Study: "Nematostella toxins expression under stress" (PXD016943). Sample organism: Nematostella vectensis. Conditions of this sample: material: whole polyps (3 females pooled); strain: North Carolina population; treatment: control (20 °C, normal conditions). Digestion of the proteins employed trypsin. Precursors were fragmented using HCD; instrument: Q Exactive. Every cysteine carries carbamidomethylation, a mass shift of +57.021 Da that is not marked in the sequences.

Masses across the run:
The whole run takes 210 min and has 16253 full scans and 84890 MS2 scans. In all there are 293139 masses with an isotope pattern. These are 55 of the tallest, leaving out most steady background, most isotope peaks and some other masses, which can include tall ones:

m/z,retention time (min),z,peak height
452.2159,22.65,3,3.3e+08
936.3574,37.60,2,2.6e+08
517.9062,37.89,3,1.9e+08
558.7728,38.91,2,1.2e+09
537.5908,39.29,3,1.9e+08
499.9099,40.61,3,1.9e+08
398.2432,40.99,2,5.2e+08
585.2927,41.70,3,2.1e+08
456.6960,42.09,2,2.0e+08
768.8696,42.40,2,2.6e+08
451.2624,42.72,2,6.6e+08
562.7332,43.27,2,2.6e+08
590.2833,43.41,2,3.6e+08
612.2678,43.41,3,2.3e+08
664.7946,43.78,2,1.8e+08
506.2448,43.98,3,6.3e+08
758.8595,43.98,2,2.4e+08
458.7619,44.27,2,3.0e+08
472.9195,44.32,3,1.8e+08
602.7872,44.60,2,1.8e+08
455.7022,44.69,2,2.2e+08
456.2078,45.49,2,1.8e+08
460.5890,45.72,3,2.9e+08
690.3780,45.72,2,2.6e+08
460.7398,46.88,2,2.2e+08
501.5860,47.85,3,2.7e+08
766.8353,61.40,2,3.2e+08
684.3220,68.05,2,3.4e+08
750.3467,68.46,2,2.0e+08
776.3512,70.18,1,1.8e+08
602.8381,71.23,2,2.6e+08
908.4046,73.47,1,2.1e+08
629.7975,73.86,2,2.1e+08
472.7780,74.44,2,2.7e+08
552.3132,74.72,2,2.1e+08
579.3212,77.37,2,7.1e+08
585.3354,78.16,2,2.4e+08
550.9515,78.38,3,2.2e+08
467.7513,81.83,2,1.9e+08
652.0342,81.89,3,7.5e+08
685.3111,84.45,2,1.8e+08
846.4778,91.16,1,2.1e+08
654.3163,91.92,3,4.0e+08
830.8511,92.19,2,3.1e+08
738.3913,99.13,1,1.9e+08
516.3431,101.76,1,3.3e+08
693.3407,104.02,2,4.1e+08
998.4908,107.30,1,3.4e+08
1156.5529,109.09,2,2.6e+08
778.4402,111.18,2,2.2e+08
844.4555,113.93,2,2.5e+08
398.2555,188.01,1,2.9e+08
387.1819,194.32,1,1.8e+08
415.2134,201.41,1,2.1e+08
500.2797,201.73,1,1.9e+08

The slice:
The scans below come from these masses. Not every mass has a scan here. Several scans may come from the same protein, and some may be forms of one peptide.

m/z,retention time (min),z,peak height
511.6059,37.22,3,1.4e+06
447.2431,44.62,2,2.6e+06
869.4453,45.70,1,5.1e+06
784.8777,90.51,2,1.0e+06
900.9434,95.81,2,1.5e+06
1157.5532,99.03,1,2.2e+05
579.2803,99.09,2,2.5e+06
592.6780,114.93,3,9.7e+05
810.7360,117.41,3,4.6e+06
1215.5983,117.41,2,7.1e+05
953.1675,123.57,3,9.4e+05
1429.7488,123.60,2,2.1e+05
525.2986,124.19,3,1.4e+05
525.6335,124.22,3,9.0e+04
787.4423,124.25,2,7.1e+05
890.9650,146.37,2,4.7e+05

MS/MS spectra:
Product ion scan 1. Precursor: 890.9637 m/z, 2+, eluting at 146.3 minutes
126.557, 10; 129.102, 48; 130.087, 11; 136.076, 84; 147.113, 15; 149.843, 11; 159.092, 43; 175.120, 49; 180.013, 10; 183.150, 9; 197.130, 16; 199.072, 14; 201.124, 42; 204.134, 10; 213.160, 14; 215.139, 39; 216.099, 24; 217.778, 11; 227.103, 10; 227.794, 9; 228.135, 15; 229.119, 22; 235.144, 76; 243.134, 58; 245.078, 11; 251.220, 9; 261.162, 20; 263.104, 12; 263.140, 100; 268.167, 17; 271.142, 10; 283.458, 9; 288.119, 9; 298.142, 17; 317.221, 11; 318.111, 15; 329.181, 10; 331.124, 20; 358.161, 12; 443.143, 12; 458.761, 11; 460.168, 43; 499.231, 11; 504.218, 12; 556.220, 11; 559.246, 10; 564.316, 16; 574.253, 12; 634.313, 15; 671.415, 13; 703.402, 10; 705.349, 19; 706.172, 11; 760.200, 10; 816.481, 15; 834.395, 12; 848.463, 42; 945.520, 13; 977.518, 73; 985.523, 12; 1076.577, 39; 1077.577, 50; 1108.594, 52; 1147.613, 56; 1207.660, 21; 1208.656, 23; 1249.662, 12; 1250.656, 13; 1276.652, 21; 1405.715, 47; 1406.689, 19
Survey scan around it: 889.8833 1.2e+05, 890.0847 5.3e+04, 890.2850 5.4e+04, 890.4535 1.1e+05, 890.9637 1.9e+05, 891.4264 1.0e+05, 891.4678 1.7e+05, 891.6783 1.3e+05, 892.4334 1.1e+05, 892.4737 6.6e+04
Fragment assignments: y1 = 175.12 | y4 = 564.32 | y7 = 848.46 | y8 = 977.52 | y9 = 1076.58 | y10 = 1147.61 | y11 = 1276.65 | y12 = 1405.72 | b2 = 263.14 | b5 = 634.31 | b6 = 705.35 | a2 = 235.14 | imm. Y = 136.08 | y9 isotope = 1077.58
Likeliest peptide: YVIEEAVENAVEFLR, probability 0.99
From: Inositol 2-dehydrogenase (NEMVEDRAFT_v1g169715, A7SEM4)

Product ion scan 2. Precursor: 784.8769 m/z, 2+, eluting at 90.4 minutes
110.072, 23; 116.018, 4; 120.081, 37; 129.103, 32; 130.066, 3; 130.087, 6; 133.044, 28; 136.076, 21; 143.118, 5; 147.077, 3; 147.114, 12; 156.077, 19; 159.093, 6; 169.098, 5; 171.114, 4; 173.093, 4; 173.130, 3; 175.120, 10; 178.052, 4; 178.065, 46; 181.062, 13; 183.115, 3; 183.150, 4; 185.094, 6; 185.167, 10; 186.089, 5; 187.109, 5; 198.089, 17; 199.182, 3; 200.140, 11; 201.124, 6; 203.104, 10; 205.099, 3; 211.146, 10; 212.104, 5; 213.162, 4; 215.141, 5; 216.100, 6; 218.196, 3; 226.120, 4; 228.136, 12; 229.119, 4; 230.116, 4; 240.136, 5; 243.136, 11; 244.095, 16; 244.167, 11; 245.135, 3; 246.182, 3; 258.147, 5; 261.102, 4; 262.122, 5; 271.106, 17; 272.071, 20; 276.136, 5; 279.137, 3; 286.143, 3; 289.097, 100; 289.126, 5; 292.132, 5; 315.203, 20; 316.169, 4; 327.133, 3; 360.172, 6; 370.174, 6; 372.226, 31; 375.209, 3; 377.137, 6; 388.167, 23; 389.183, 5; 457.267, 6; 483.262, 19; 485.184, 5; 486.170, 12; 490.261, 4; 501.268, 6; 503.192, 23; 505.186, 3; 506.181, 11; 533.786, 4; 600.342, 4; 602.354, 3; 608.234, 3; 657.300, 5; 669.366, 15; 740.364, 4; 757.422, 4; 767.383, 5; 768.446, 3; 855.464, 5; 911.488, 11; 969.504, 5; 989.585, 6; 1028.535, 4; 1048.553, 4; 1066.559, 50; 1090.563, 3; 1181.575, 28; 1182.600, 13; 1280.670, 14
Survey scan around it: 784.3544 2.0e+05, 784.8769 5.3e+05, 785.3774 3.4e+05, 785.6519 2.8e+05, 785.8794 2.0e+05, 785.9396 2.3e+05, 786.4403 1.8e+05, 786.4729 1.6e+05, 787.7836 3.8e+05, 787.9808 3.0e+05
Fragment assignments: y1 = 156.08 | y2 = 271.11 | y3 = 370.17 | y4 = 483.26 | y6 = 669.37 | y8 = 855.46 | y9 = 969.50 | y10 = 1066.56 | y10 2+ = 533.79 | y11 = 1181.58 | y12 = 1280.67 | b2 = 289.10 | b3 = 388.17 | b4 = 503.19 | y10-H2O = 1048.55 | b2-NH3 = 272.07 | b4-H2O = 485.18 | b4-NH3 = 486.17 | a1 = 133.04 | a2 = 261.10 | a3 = 360.17 | internal SV-H2O = 169.10 | internal VL-CO = 185.17 | internal SV = 187.11 | internal QV-CO = 200.14 | internal PN = 212.10 | internal VL = 213.16 | internal QV = 228.14 | internal DPN = 327.13 | imm. H = 110.07
Likeliest peptide: CQVDPNSVSVLVDH, probability 0.99
From: Tight junction protein ZO-1 (NEMVEDRAFT_v1g242549, A7S398)

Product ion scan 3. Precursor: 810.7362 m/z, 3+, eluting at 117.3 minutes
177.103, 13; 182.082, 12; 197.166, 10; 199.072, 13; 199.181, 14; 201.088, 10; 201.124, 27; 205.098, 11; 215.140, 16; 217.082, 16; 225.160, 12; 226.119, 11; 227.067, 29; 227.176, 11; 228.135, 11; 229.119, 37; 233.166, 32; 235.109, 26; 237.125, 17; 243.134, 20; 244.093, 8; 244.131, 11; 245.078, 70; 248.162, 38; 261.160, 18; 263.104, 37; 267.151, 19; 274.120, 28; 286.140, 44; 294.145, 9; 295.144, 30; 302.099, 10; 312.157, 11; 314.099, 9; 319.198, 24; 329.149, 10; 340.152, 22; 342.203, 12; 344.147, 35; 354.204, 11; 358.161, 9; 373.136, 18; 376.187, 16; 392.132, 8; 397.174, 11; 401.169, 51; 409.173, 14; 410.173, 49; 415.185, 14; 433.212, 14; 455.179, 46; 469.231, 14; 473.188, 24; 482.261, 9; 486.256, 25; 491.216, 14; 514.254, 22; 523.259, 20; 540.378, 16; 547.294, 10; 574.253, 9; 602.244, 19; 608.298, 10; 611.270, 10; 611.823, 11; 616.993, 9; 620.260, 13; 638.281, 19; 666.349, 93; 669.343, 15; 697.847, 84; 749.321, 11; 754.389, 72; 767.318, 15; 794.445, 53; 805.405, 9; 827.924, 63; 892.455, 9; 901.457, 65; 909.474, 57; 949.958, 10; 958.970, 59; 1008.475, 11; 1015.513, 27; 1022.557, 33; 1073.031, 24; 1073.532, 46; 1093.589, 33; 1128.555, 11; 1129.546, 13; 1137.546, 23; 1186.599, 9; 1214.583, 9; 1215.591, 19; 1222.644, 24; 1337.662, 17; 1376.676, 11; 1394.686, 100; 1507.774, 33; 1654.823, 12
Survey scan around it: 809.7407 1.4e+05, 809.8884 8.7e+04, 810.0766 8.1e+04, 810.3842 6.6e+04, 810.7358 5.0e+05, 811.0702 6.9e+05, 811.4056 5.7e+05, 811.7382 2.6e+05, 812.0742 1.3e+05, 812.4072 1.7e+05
Fragment assignments: y2 = 248.16 | y3 = 319.20 | y4 = 482.26 | y6 = 666.35 | y7 = 794.45 | y8 = 909.47 | y9 = 1022.56 | y10 = 1093.59 | y10 2+ = 547.29 | y11 = 1222.64 | y11 2+ = 611.82 | y12 = 1337.66 | y12 2+ = 669.34 | y13 = 1394.69 | y13 2+ = 697.85 | y14 = 1507.77 | y14 2+ = 754.39 | y15 = 1654.82 | y15 2+ = 827.92 | y16 2+ = 901.46 | y17 2+ = 958.97 | y18 2+ = 1015.51 | y19 2+ = 1073.03 | y20 2+ = 1137.55 | b3 = 286.14 | b4 = 401.17 | b5 = 514.25 | y8-NH3 = 892.46 | y13-H2O = 1376.68 | y17-H2O 2+ = 949.96 | y20-H2O 2+ = 1128.56 | b6-H2O = 611.27 | a5 = 486.26 | p 2+ = 1215.59 | internal EA = 201.09 | internal VE-CO = 201.12 | internal ED-CO = 217.08 | internal ED-H2O = 227.07 | internal VE = 229.12 | internal FI-CO = 233.17 | internal YA = 235.11 | internal DK = 244.13 | internal ED = 245.08 | internal FI = 261.16 | internal DF = 263.10 | internal FF-CO = 267.15 | internal FF = 295.14 | internal GDE = 302.10 | internal EDL-H2O = 340.15 | internal VED = 344.15 | internal EDL = 358.16 | internal GDEA = 373.14 | internal LDF = 376.19 | internal DFF = 410.17 | internal IGDE = 415.19 | internal FIGD = 433.21 | internal EDLD = 473.19 | internal DLDF = 491.22 | internal LDFF = 523.26 | y19 2+ isotope = 1073.53
Likeliest peptide: GVEDLDFFIGDEAIDKPSYATK, probability 0.99
From: Actin-related protein 3 (NEMVEDRAFT_v1g165941, A7S3B3)

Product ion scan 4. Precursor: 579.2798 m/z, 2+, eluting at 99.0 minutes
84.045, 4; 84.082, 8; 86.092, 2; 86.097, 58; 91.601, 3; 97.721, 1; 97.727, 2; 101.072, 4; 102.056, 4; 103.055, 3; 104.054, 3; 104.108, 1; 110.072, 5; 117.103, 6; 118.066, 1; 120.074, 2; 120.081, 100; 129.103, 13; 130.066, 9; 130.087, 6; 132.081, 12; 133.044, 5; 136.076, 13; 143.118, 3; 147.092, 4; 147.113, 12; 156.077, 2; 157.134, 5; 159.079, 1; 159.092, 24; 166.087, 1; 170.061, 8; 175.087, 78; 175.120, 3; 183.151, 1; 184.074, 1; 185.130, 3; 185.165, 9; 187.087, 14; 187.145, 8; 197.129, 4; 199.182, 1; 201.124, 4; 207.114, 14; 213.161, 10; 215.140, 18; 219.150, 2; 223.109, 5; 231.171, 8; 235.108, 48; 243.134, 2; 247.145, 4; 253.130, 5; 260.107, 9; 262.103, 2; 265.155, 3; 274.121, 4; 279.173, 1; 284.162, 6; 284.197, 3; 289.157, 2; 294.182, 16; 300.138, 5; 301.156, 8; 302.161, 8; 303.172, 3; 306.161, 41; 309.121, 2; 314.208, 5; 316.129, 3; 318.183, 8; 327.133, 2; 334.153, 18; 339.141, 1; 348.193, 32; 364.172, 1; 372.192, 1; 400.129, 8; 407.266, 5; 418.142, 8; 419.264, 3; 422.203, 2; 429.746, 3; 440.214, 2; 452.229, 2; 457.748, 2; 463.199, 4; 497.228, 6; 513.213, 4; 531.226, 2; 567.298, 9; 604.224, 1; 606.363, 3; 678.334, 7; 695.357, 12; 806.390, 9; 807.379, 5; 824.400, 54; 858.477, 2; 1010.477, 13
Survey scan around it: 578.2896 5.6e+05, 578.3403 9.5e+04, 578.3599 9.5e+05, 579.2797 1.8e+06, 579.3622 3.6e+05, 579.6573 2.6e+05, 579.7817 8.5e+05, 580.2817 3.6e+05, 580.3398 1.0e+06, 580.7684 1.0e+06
Fragment assignments: y1 = 147.11 | y2 = 294.18 | y3 = 407.27 | y4 = 567.30 | y5 = 695.36 | y6 = 824.40 | y7 = 1010.48 | b2 = 334.15 | b3 = 463.20 | y1-H2O = 129.10 | y1-NH3 = 130.09 | y5-NH3 = 678.33 | y6-H2O = 806.39 | y6-NH3 = 807.38 | y7-NH3 2+ = 497.23 | a2 = 306.16 | internal CI = 274.12 | internal WE = 316.13 | internal EQC-H2O = 400.13 | internal EQC = 418.14 | internal EQCI = 531.23 | internal WEQC = 604.22 | imm. E-H2O = 84.05 | imm. K-NH3 = 84.08 | imm. L/I = 86.10 | imm. Q = 101.07 | imm. E = 102.06 | imm. F = 120.08 | imm. C(cam) = 133.04 | imm. W = 159.09
Likeliest peptide: FWEQCIFK, probability 0.99
From: Actin-related protein 3 (NEMVEDRAFT_v1g165941, A7S3B3)

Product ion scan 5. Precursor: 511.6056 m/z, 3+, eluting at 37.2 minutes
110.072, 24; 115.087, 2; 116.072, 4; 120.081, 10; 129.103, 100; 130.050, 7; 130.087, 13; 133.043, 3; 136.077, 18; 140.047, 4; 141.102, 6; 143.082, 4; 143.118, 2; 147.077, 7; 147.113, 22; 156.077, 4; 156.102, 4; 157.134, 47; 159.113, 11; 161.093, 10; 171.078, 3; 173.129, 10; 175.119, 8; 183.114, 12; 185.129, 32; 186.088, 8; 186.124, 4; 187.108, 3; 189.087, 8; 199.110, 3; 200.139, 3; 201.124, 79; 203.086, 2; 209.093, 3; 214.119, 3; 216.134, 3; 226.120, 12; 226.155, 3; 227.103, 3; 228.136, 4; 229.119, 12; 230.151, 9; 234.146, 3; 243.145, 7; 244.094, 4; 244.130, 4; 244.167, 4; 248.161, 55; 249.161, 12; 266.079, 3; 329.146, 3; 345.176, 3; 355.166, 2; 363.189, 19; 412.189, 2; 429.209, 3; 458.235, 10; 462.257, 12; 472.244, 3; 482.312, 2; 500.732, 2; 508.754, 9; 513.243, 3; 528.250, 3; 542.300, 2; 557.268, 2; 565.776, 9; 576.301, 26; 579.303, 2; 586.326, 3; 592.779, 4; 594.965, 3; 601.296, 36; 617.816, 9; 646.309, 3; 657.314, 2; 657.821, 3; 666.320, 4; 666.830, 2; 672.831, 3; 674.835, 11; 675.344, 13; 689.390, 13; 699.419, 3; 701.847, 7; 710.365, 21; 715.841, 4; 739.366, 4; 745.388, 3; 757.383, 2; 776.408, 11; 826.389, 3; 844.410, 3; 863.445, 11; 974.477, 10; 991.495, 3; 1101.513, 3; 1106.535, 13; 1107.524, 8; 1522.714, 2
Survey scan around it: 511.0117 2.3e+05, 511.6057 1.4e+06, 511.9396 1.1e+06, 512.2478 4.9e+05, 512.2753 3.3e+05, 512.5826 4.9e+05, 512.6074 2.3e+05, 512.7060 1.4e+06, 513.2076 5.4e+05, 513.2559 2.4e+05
Fragment assignments: y1 = 147.11 | y2 = 248.16 | y3 = 363.19 | y4 = 462.26 | y5 = 576.30 | y6 = 689.39 | y7 = 776.41 | y8 = 863.45 | y9 = 991.50 | y10 = 1106.54 | y11 2+ = 617.82 | y12 2+ = 674.84 | y13 2+ = 710.37 | b2 = 185.13 | b5 = 542.30 | b7 = 757.38 | b8 = 844.41 | y1-H2O = 129.10 | y1-NH3 = 130.09 | y2-H2O = 230.15 | y2-NH3 2+ = 116.07 | y3-H2O = 345.18 | y9-NH3 = 974.48 | y12-NH3 2+ = 666.32 | y13-NH3 2+ = 701.85 | b7-H2O = 739.37 | a2 = 157.13 | internal NVD = 329.15 | internal ANKD = 429.21
Likeliest peptide: LANKDQSSLNVDTK, probability 0.99
From: SCP domain-containing protein (NEMVEDRAFT_v1g110661, A7SA39)

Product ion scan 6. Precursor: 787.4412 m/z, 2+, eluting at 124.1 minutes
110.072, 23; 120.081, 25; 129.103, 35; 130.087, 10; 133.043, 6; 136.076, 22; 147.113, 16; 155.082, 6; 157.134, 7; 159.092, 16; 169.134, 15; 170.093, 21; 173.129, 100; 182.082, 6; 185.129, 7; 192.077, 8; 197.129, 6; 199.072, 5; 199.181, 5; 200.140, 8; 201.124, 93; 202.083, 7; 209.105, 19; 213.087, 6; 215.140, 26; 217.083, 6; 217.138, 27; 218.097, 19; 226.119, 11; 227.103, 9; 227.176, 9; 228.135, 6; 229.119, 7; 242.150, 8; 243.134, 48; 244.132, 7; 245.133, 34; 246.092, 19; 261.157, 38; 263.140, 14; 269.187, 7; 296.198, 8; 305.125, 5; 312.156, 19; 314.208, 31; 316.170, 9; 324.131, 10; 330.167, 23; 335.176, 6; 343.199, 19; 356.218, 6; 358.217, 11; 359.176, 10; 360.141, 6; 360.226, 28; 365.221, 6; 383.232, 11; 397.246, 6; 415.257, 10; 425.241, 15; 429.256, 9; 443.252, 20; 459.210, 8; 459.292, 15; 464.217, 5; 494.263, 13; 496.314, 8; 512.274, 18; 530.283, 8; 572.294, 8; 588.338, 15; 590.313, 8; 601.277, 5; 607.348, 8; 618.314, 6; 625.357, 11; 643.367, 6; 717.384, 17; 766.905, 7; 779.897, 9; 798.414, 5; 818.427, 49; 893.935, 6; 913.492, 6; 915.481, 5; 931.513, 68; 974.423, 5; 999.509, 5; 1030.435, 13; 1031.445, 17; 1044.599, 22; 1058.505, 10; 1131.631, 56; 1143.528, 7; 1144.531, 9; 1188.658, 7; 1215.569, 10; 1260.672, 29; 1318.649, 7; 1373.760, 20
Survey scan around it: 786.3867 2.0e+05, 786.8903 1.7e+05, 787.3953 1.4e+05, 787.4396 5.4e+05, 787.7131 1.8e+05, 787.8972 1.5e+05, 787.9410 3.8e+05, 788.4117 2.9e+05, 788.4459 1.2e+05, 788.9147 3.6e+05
Fragment assignments: y1 = 147.11 | y2 = 261.16 | y3 = 360.23 | y4 = 459.29 | y5 = 588.34 | y6 = 717.38 | y7 = 818.43 | y8 = 931.51 | y9 = 1044.60 | y10 = 1131.63 | y11 = 1260.67 | y12 = 1373.76 | b2 = 201.12 | b3 = 314.21 | b4 = 443.25 | b5 = 530.28 | b6 = 643.37 | y1-H2O = 129.10 | y1-NH3 = 130.09 | y2-NH3 = 244.13 | y3-NH3 = 343.20 | b3-H2O = 296.20 | b4-H2O = 425.24 | b5-H2O = 512.27 | b6-H2O = 625.36 | a2 = 173.13 | a4 = 415.26 | internal LT-H2O = 197.13 | internal ES-H2O = 199.07 | internal IL-CO = 199.18 | internal LT = 215.14 | internal ES = 217.08 | internal IL = 227.18 | internal EV = 229.12 | internal LE = 243.13 | internal LES-H2O = 312.16 | internal LES = 330.17 | internal ILE = 356.22 | internal TEE = 360.14 | internal TEEV = 459.21
Likeliest peptide: SILESILTEEVVNK, probability 0.99
From: PX domain-containing protein kinase-like protein (NEMVEDRAFT_v1g228135, A7RJF7)

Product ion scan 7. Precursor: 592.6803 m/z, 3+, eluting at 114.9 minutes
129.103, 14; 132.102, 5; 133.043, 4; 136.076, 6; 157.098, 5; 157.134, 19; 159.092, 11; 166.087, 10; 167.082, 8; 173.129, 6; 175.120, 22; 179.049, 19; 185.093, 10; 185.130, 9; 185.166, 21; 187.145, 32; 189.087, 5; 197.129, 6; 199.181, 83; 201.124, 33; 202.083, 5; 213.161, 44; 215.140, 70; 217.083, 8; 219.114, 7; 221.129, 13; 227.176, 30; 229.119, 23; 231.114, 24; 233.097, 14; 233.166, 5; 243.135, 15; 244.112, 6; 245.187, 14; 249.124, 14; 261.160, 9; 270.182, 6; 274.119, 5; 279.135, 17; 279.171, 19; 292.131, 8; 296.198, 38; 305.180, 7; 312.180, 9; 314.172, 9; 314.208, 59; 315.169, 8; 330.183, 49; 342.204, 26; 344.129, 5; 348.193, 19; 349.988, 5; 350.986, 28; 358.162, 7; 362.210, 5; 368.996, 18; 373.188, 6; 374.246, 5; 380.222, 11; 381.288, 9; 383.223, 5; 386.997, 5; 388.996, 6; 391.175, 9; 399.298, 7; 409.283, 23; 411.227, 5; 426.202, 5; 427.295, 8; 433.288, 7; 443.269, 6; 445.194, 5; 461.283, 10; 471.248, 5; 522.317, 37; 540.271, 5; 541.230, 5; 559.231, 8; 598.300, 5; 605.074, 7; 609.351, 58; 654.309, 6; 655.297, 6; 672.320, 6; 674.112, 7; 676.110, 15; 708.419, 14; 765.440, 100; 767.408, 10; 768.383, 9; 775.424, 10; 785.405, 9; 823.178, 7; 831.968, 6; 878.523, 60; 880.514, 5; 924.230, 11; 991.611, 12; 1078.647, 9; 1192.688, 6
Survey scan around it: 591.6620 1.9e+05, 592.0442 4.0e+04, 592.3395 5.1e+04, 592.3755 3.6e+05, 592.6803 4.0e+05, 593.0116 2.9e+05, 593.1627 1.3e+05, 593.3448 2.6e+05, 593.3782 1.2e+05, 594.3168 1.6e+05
Fragment assignments: y1 = 175.12 | y2 = 312.18 | y4 = 522.32 | y5 = 609.35 | y5 2+ = 305.18 | y6 = 708.42 | y7 = 765.44 | y7 2+ = 383.22 | y8 = 878.52 | y9 = 991.61 | y10 = 1078.65 | y11 = 1192.69 | y14 2+ = 775.42 | y15 2+ = 831.97 | b2 = 227.18 | b3 = 342.20 | b7 = 785.41 | b7-NH3 = 768.38 | a2 = 199.18 | a3 = 314.21 | internal LGV = 270.18 | internal NSL = 315.17 | internal DLE = 358.16 | internal LDLE = 471.25
Likeliest peptide: ILDLENSLLGVSPIHR, probability 0.90
From: PX domain-containing protein kinase-like protein (NEMVEDRAFT_v1g228135, A7RJF7)

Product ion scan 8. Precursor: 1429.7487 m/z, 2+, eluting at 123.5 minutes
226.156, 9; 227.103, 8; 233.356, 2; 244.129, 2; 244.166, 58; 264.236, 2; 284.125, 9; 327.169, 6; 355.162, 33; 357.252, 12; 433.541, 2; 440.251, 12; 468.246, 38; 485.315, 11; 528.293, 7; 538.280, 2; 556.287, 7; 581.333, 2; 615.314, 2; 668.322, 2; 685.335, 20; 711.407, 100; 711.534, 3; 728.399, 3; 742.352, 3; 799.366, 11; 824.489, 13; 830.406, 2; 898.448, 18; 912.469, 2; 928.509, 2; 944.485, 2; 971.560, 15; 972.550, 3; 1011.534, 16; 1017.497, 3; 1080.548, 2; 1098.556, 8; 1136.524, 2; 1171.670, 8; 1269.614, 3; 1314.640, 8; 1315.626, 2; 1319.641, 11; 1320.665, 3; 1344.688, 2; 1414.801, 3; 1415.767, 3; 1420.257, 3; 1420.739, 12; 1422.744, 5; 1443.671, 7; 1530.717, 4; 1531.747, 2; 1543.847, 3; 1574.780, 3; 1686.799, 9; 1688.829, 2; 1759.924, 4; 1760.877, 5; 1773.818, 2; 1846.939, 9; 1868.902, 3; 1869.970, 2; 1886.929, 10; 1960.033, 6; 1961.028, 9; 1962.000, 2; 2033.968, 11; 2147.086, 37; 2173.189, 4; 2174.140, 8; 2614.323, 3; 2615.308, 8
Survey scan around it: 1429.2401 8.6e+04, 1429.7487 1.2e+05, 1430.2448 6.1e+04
Fragment assignments: y2 = 244.17 | y3 = 357.25 | y5 = 485.32 | y7 = 711.41 | y8 = 824.49 | y9 = 971.56 | y11 = 1171.67 | y14 = 1414.80 | y15 = 1543.85 | y17 = 1759.92 | y18 = 1846.94 | y19 = 1960.03 | b5 = 556.29 | b6 = 685.34 | b7 = 742.35 | b8 = 799.37 | b9 = 898.45 | b10 = 1011.53 | b11 = 1098.56 | b13 = 1314.64 | b14 = 1443.67 | b15 = 1530.72 | b17 = 1686.80 | b18 = 1773.82 | b19 = 1886.93 | b20 = 2033.97 | b20 2+ = 1017.50 | b21 = 2147.09 | b26 = 2614.32 | y2-H2O = 226.16 | b5-H2O = 538.28 | b11-H2O = 1080.55 | b19-H2O = 1868.90 | a5 = 528.29 | p-H2O 2+ = 1420.26 | p-NH3 2+ = 1420.74 | internal PE = 227.10 | internal SGV = 244.13 | internal PEG = 284.13 | internal PEGA = 355.16 | internal PEGAI = 468.25 | y19 isotope = 1961.03 | b26 isotope = 2615.31
Likeliest peptide: GIFTHEGGVLSSEESGVSIFIPEGAIPK selected as M+1, probability 0.99
From: Tight junction protein ZO-1 (NEMVEDRAFT_v1g242549, A7S398)

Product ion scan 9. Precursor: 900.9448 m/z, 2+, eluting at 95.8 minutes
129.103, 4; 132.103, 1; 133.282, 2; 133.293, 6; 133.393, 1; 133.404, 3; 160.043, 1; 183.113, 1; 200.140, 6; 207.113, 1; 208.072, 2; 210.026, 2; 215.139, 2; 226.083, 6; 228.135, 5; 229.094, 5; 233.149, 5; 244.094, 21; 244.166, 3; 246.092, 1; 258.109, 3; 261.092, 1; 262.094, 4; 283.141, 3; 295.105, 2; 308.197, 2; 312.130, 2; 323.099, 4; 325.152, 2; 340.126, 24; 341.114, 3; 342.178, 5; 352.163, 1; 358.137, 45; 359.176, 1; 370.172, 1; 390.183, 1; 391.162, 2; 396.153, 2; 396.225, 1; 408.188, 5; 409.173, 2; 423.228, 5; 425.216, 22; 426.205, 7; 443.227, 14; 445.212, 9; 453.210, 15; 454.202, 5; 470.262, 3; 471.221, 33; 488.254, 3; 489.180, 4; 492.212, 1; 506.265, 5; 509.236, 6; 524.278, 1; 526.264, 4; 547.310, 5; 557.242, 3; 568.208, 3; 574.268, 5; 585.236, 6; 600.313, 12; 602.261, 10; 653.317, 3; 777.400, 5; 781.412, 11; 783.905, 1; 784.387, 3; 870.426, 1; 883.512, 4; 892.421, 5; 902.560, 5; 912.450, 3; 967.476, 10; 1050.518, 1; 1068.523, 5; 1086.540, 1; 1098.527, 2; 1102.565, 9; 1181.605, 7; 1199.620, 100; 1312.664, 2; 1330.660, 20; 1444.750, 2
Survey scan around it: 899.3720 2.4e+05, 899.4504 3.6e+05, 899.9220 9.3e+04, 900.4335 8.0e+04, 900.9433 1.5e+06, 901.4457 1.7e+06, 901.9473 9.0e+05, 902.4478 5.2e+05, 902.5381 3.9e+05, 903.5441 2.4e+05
Fragment assignments: y1 = 132.10 | y2 = 233.15 | y5 = 547.31 | y7 = 777.40 | y8 = 892.42 | y10 = 1102.57 | y11 = 1199.62 | y11 2+ = 600.31 | y12 = 1330.66 | b2 = 244.09 | b3 = 358.14 | b4 = 471.22 | b5 = 602.26 | y2-H2O = 215.14 | y11-H2O = 1181.61 | b2-H2O = 226.08 | b3-H2O = 340.13 | b3-NH3 = 341.11 | b4-H2O = 453.21 | b5-NH3 = 585.24 | a4 = 443.23 | a5 = 574.27 | internal NI-CO = 200.14 | internal NI = 228.14 | internal NN = 229.09 | internal PPL = 308.20 | internal NNI = 342.18 | internal NIM = 359.18 | internal PPLD = 423.23 | internal PPLDTE = 653.32
Likeliest peptide: ENNIMPPLDTEKGETL, probability 0.99
From: Tight junction protein ZO-1 (NEMVEDRAFT_v1g242549, A7S398)

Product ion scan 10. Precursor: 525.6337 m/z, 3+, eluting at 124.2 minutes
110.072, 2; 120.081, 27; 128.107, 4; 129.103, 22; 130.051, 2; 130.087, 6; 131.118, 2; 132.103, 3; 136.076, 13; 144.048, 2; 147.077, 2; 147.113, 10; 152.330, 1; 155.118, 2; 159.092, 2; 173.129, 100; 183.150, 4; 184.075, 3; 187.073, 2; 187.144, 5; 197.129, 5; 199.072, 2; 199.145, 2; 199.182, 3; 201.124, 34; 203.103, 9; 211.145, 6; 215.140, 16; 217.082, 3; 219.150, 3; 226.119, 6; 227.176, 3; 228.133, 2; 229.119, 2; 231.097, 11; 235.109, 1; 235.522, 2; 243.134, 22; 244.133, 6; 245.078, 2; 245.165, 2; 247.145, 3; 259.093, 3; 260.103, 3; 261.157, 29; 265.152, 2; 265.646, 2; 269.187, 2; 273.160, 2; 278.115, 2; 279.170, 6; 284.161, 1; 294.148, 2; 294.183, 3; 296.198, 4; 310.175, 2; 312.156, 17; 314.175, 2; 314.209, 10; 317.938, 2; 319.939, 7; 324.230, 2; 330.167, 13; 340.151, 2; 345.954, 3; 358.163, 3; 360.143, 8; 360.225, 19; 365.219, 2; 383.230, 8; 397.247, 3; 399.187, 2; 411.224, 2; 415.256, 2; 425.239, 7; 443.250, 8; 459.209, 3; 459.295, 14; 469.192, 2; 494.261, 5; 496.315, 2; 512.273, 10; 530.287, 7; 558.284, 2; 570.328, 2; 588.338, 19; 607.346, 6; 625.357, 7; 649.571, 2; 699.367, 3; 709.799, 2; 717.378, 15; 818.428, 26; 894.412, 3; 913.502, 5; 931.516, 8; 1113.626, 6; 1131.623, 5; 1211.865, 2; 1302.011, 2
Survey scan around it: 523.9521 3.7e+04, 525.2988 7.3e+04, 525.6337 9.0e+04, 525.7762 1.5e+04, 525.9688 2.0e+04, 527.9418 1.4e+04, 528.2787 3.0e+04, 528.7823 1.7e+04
Fragment assignments: y1 = 147.11 | y2 = 261.16 | y3 = 360.23 | y4 = 459.30 | y5 = 588.34 | y6 = 717.38 | y7 = 818.43 | y8 = 931.52 | y10 = 1131.62 | b2 = 201.12 | b3 = 314.21 | b4 = 443.25 | b5 = 530.29 | y1-H2O = 129.10 | y1-NH3 = 130.09 | y2-NH3 = 244.13 | y5-H2O = 570.33 | y6-H2O = 699.37 | y8-H2O = 913.50 | y10-H2O = 1113.63 | b3-H2O = 296.20 | b4-H2O = 425.24 | b5-H2O = 512.27 | b6-H2O = 625.36 | a2 = 173.13 | a4 = 415.26 | internal LT-CO = 187.14 | internal LT-H2O = 197.13 | internal ES-H2O = 199.07 | internal VV = 199.15 | internal IL-CO = 199.18 | internal TE-CO = 203.10 | internal LT = 215.14 | internal ES = 217.08 | internal IL = 227.18 | internal EV = 229.12 | internal TE = 231.10 | internal LE = 243.13 | internal EE = 259.09 | internal LES-H2O = 312.16 | internal LES = 330.17 | internal EEV-H2O = 340.15 | internal EEV = 358.16 | internal TEE = 360.14 | internal TEEV = 459.21
Likeliest peptide: SILESILTEEVVNK selected as M+1, probability 0.99
From: PX domain-containing protein kinase-like protein (NEMVEDRAFT_v1g228135, A7RJF7)

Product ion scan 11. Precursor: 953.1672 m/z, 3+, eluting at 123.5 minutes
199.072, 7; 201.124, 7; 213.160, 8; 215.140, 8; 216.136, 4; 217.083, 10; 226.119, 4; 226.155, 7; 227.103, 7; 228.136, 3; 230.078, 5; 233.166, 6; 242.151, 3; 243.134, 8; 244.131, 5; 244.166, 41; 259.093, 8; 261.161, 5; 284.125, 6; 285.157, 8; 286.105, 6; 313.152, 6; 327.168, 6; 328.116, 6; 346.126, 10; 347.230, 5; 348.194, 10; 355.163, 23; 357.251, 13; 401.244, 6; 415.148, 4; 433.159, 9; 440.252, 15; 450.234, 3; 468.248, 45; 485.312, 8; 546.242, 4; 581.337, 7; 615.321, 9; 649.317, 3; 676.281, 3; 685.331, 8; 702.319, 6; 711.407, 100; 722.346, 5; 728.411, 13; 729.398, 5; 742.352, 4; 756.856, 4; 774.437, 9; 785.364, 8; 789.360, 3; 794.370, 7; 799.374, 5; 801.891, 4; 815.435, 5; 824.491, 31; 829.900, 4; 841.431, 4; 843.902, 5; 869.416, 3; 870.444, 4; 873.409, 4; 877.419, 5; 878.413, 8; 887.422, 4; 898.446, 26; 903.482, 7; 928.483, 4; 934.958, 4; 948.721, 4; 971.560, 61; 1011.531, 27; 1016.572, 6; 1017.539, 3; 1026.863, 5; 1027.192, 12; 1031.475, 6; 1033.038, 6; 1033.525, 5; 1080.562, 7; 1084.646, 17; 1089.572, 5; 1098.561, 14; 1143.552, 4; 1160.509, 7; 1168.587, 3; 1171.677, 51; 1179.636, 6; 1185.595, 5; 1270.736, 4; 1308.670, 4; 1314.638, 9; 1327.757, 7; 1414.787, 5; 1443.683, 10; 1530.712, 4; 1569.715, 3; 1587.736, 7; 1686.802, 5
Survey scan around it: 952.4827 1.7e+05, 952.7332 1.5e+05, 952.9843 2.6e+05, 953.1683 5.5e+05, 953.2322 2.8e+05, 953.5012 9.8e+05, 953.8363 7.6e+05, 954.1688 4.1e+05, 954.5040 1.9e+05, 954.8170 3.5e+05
Fragment assignments: y2 = 244.17 | y3 = 357.25 | y5 = 485.31 | y7 = 711.41 | y8 = 824.49 | y9 = 971.56 | y10 = 1084.65 | y11 = 1171.68 | y12 = 1270.74 | y13 = 1327.76 | b6 = 685.33 | b7 = 742.35 | b8 = 799.37 | b9 = 898.45 | b10 = 1011.53 | b11 = 1098.56 | b12 = 1185.60 | b13 = 1314.64 | b14 = 1443.68 | b14 2+ = 722.35 | b15 = 1530.71 | b16 = 1587.74 | b16 2+ = 794.37 | b17 = 1686.80 | b17 2+ = 843.90 | b18 2+ = 887.42 | y2-H2O = 226.16 | b15-H2O 2+ = 756.86 | b16-H2O = 1569.72 | b16-H2O 2+ = 785.36 | b18-H2O 2+ = 878.41 | b19-H2O 2+ = 934.96 | a9 = 870.44 | internal SE-H2O = 199.07 | internal LS = 201.12 | internal VL = 213.16 | internal SE = 217.08 | internal SGV-H2O = 226.12 | internal PE = 227.10 | internal IF-CO = 233.17 | internal GAI = 242.15 | internal SGV = 244.13 | internal EE = 259.09 | internal IF = 261.16 | internal PEG = 284.13 | internal SEE-H2O = 328.12 | internal SEE = 346.13 | internal SIF = 348.19 | internal PEGA = 355.16 | internal SSEE = 433.16 | internal PEGAI = 468.25
Likeliest peptide: GIFTHEGGVLSSEESGVSIFIPEGAIPK, probability 0.99
From: Tight junction protein ZO-1 (NEMVEDRAFT_v1g242549, A7S398)

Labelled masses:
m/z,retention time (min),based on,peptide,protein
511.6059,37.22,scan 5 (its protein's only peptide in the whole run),LANKDQSSLNVDTK,SCP domain-containing protein (A7SA39) (rests on one peptide)
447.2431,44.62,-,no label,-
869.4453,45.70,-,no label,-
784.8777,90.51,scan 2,CQVDPNSVSVLVDH,Tight junction protein ZO-1 (A7S398)
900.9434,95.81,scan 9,ENNIMPPLDTEKGETL,Tight junction protein ZO-1 (A7S398)
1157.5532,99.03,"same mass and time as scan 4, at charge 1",FWEQCIFK,Actin-related protein 3 (A7S3B3)
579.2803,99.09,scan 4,FWEQCIFK,Actin-related protein 3 (A7S3B3)
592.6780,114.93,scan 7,ILDLENSLLGVSPIHR,PX domain-containing protein kinase-like protein (A7RJF7)
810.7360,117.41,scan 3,GVEDLDFFIGDEAIDKPSYATK,Actin-related protein 3 (A7S3B3)
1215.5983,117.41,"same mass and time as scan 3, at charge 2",GVEDLDFFIGDEAIDKPSYATK,Actin-related protein 3 (A7S3B3)
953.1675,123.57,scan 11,GIFTHEGGVLSSEESGVSIFIPEGAIPK,Tight junction protein ZO-1 (A7S398)
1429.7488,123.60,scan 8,GIFTHEGGVLSSEESGVSIFIPEGAIPK selected as M+1,Tight junction protein ZO-1 (A7S398)
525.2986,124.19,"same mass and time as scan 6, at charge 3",SILESILTEEVVNK,PX domain-containing protein kinase-like protein (A7RJF7)
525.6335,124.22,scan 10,SILESILTEEVVNK selected as M+1,PX domain-containing protein kinase-like protein (A7RJF7)
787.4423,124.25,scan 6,SILESILTEEVVNK,PX domain-containing protein kinase-like protein (A7RJF7)
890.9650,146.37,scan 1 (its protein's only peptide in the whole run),YVIEEAVENAVEFLR,Inositol 2-dehydrogenase (A7SEM4) (rests on one peptide)

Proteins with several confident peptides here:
- Scans 2, 8, 9 and 11: 3 peptides of Tight junction protein ZO-1 (NEMVEDRAFT_v1g242549, A7S398). These scans cover residues 815-842, 855-870 and 934-947 of its 1114 residues.
- Scans 3 and 4: 2 peptides of Actin-related protein 3 (NEMVEDRAFT_v1g165941, A7S3B3). These scans cover residues 54-75 and 92-99 of its 418 residues.
- Scans 6, 7 and 10: 2 peptides of PX domain-containing protein kinase-like protein (NEMVEDRAFT_v1g228135, A7RJF7). These scans cover residues 301-316 and 367-380 of its 523 residues.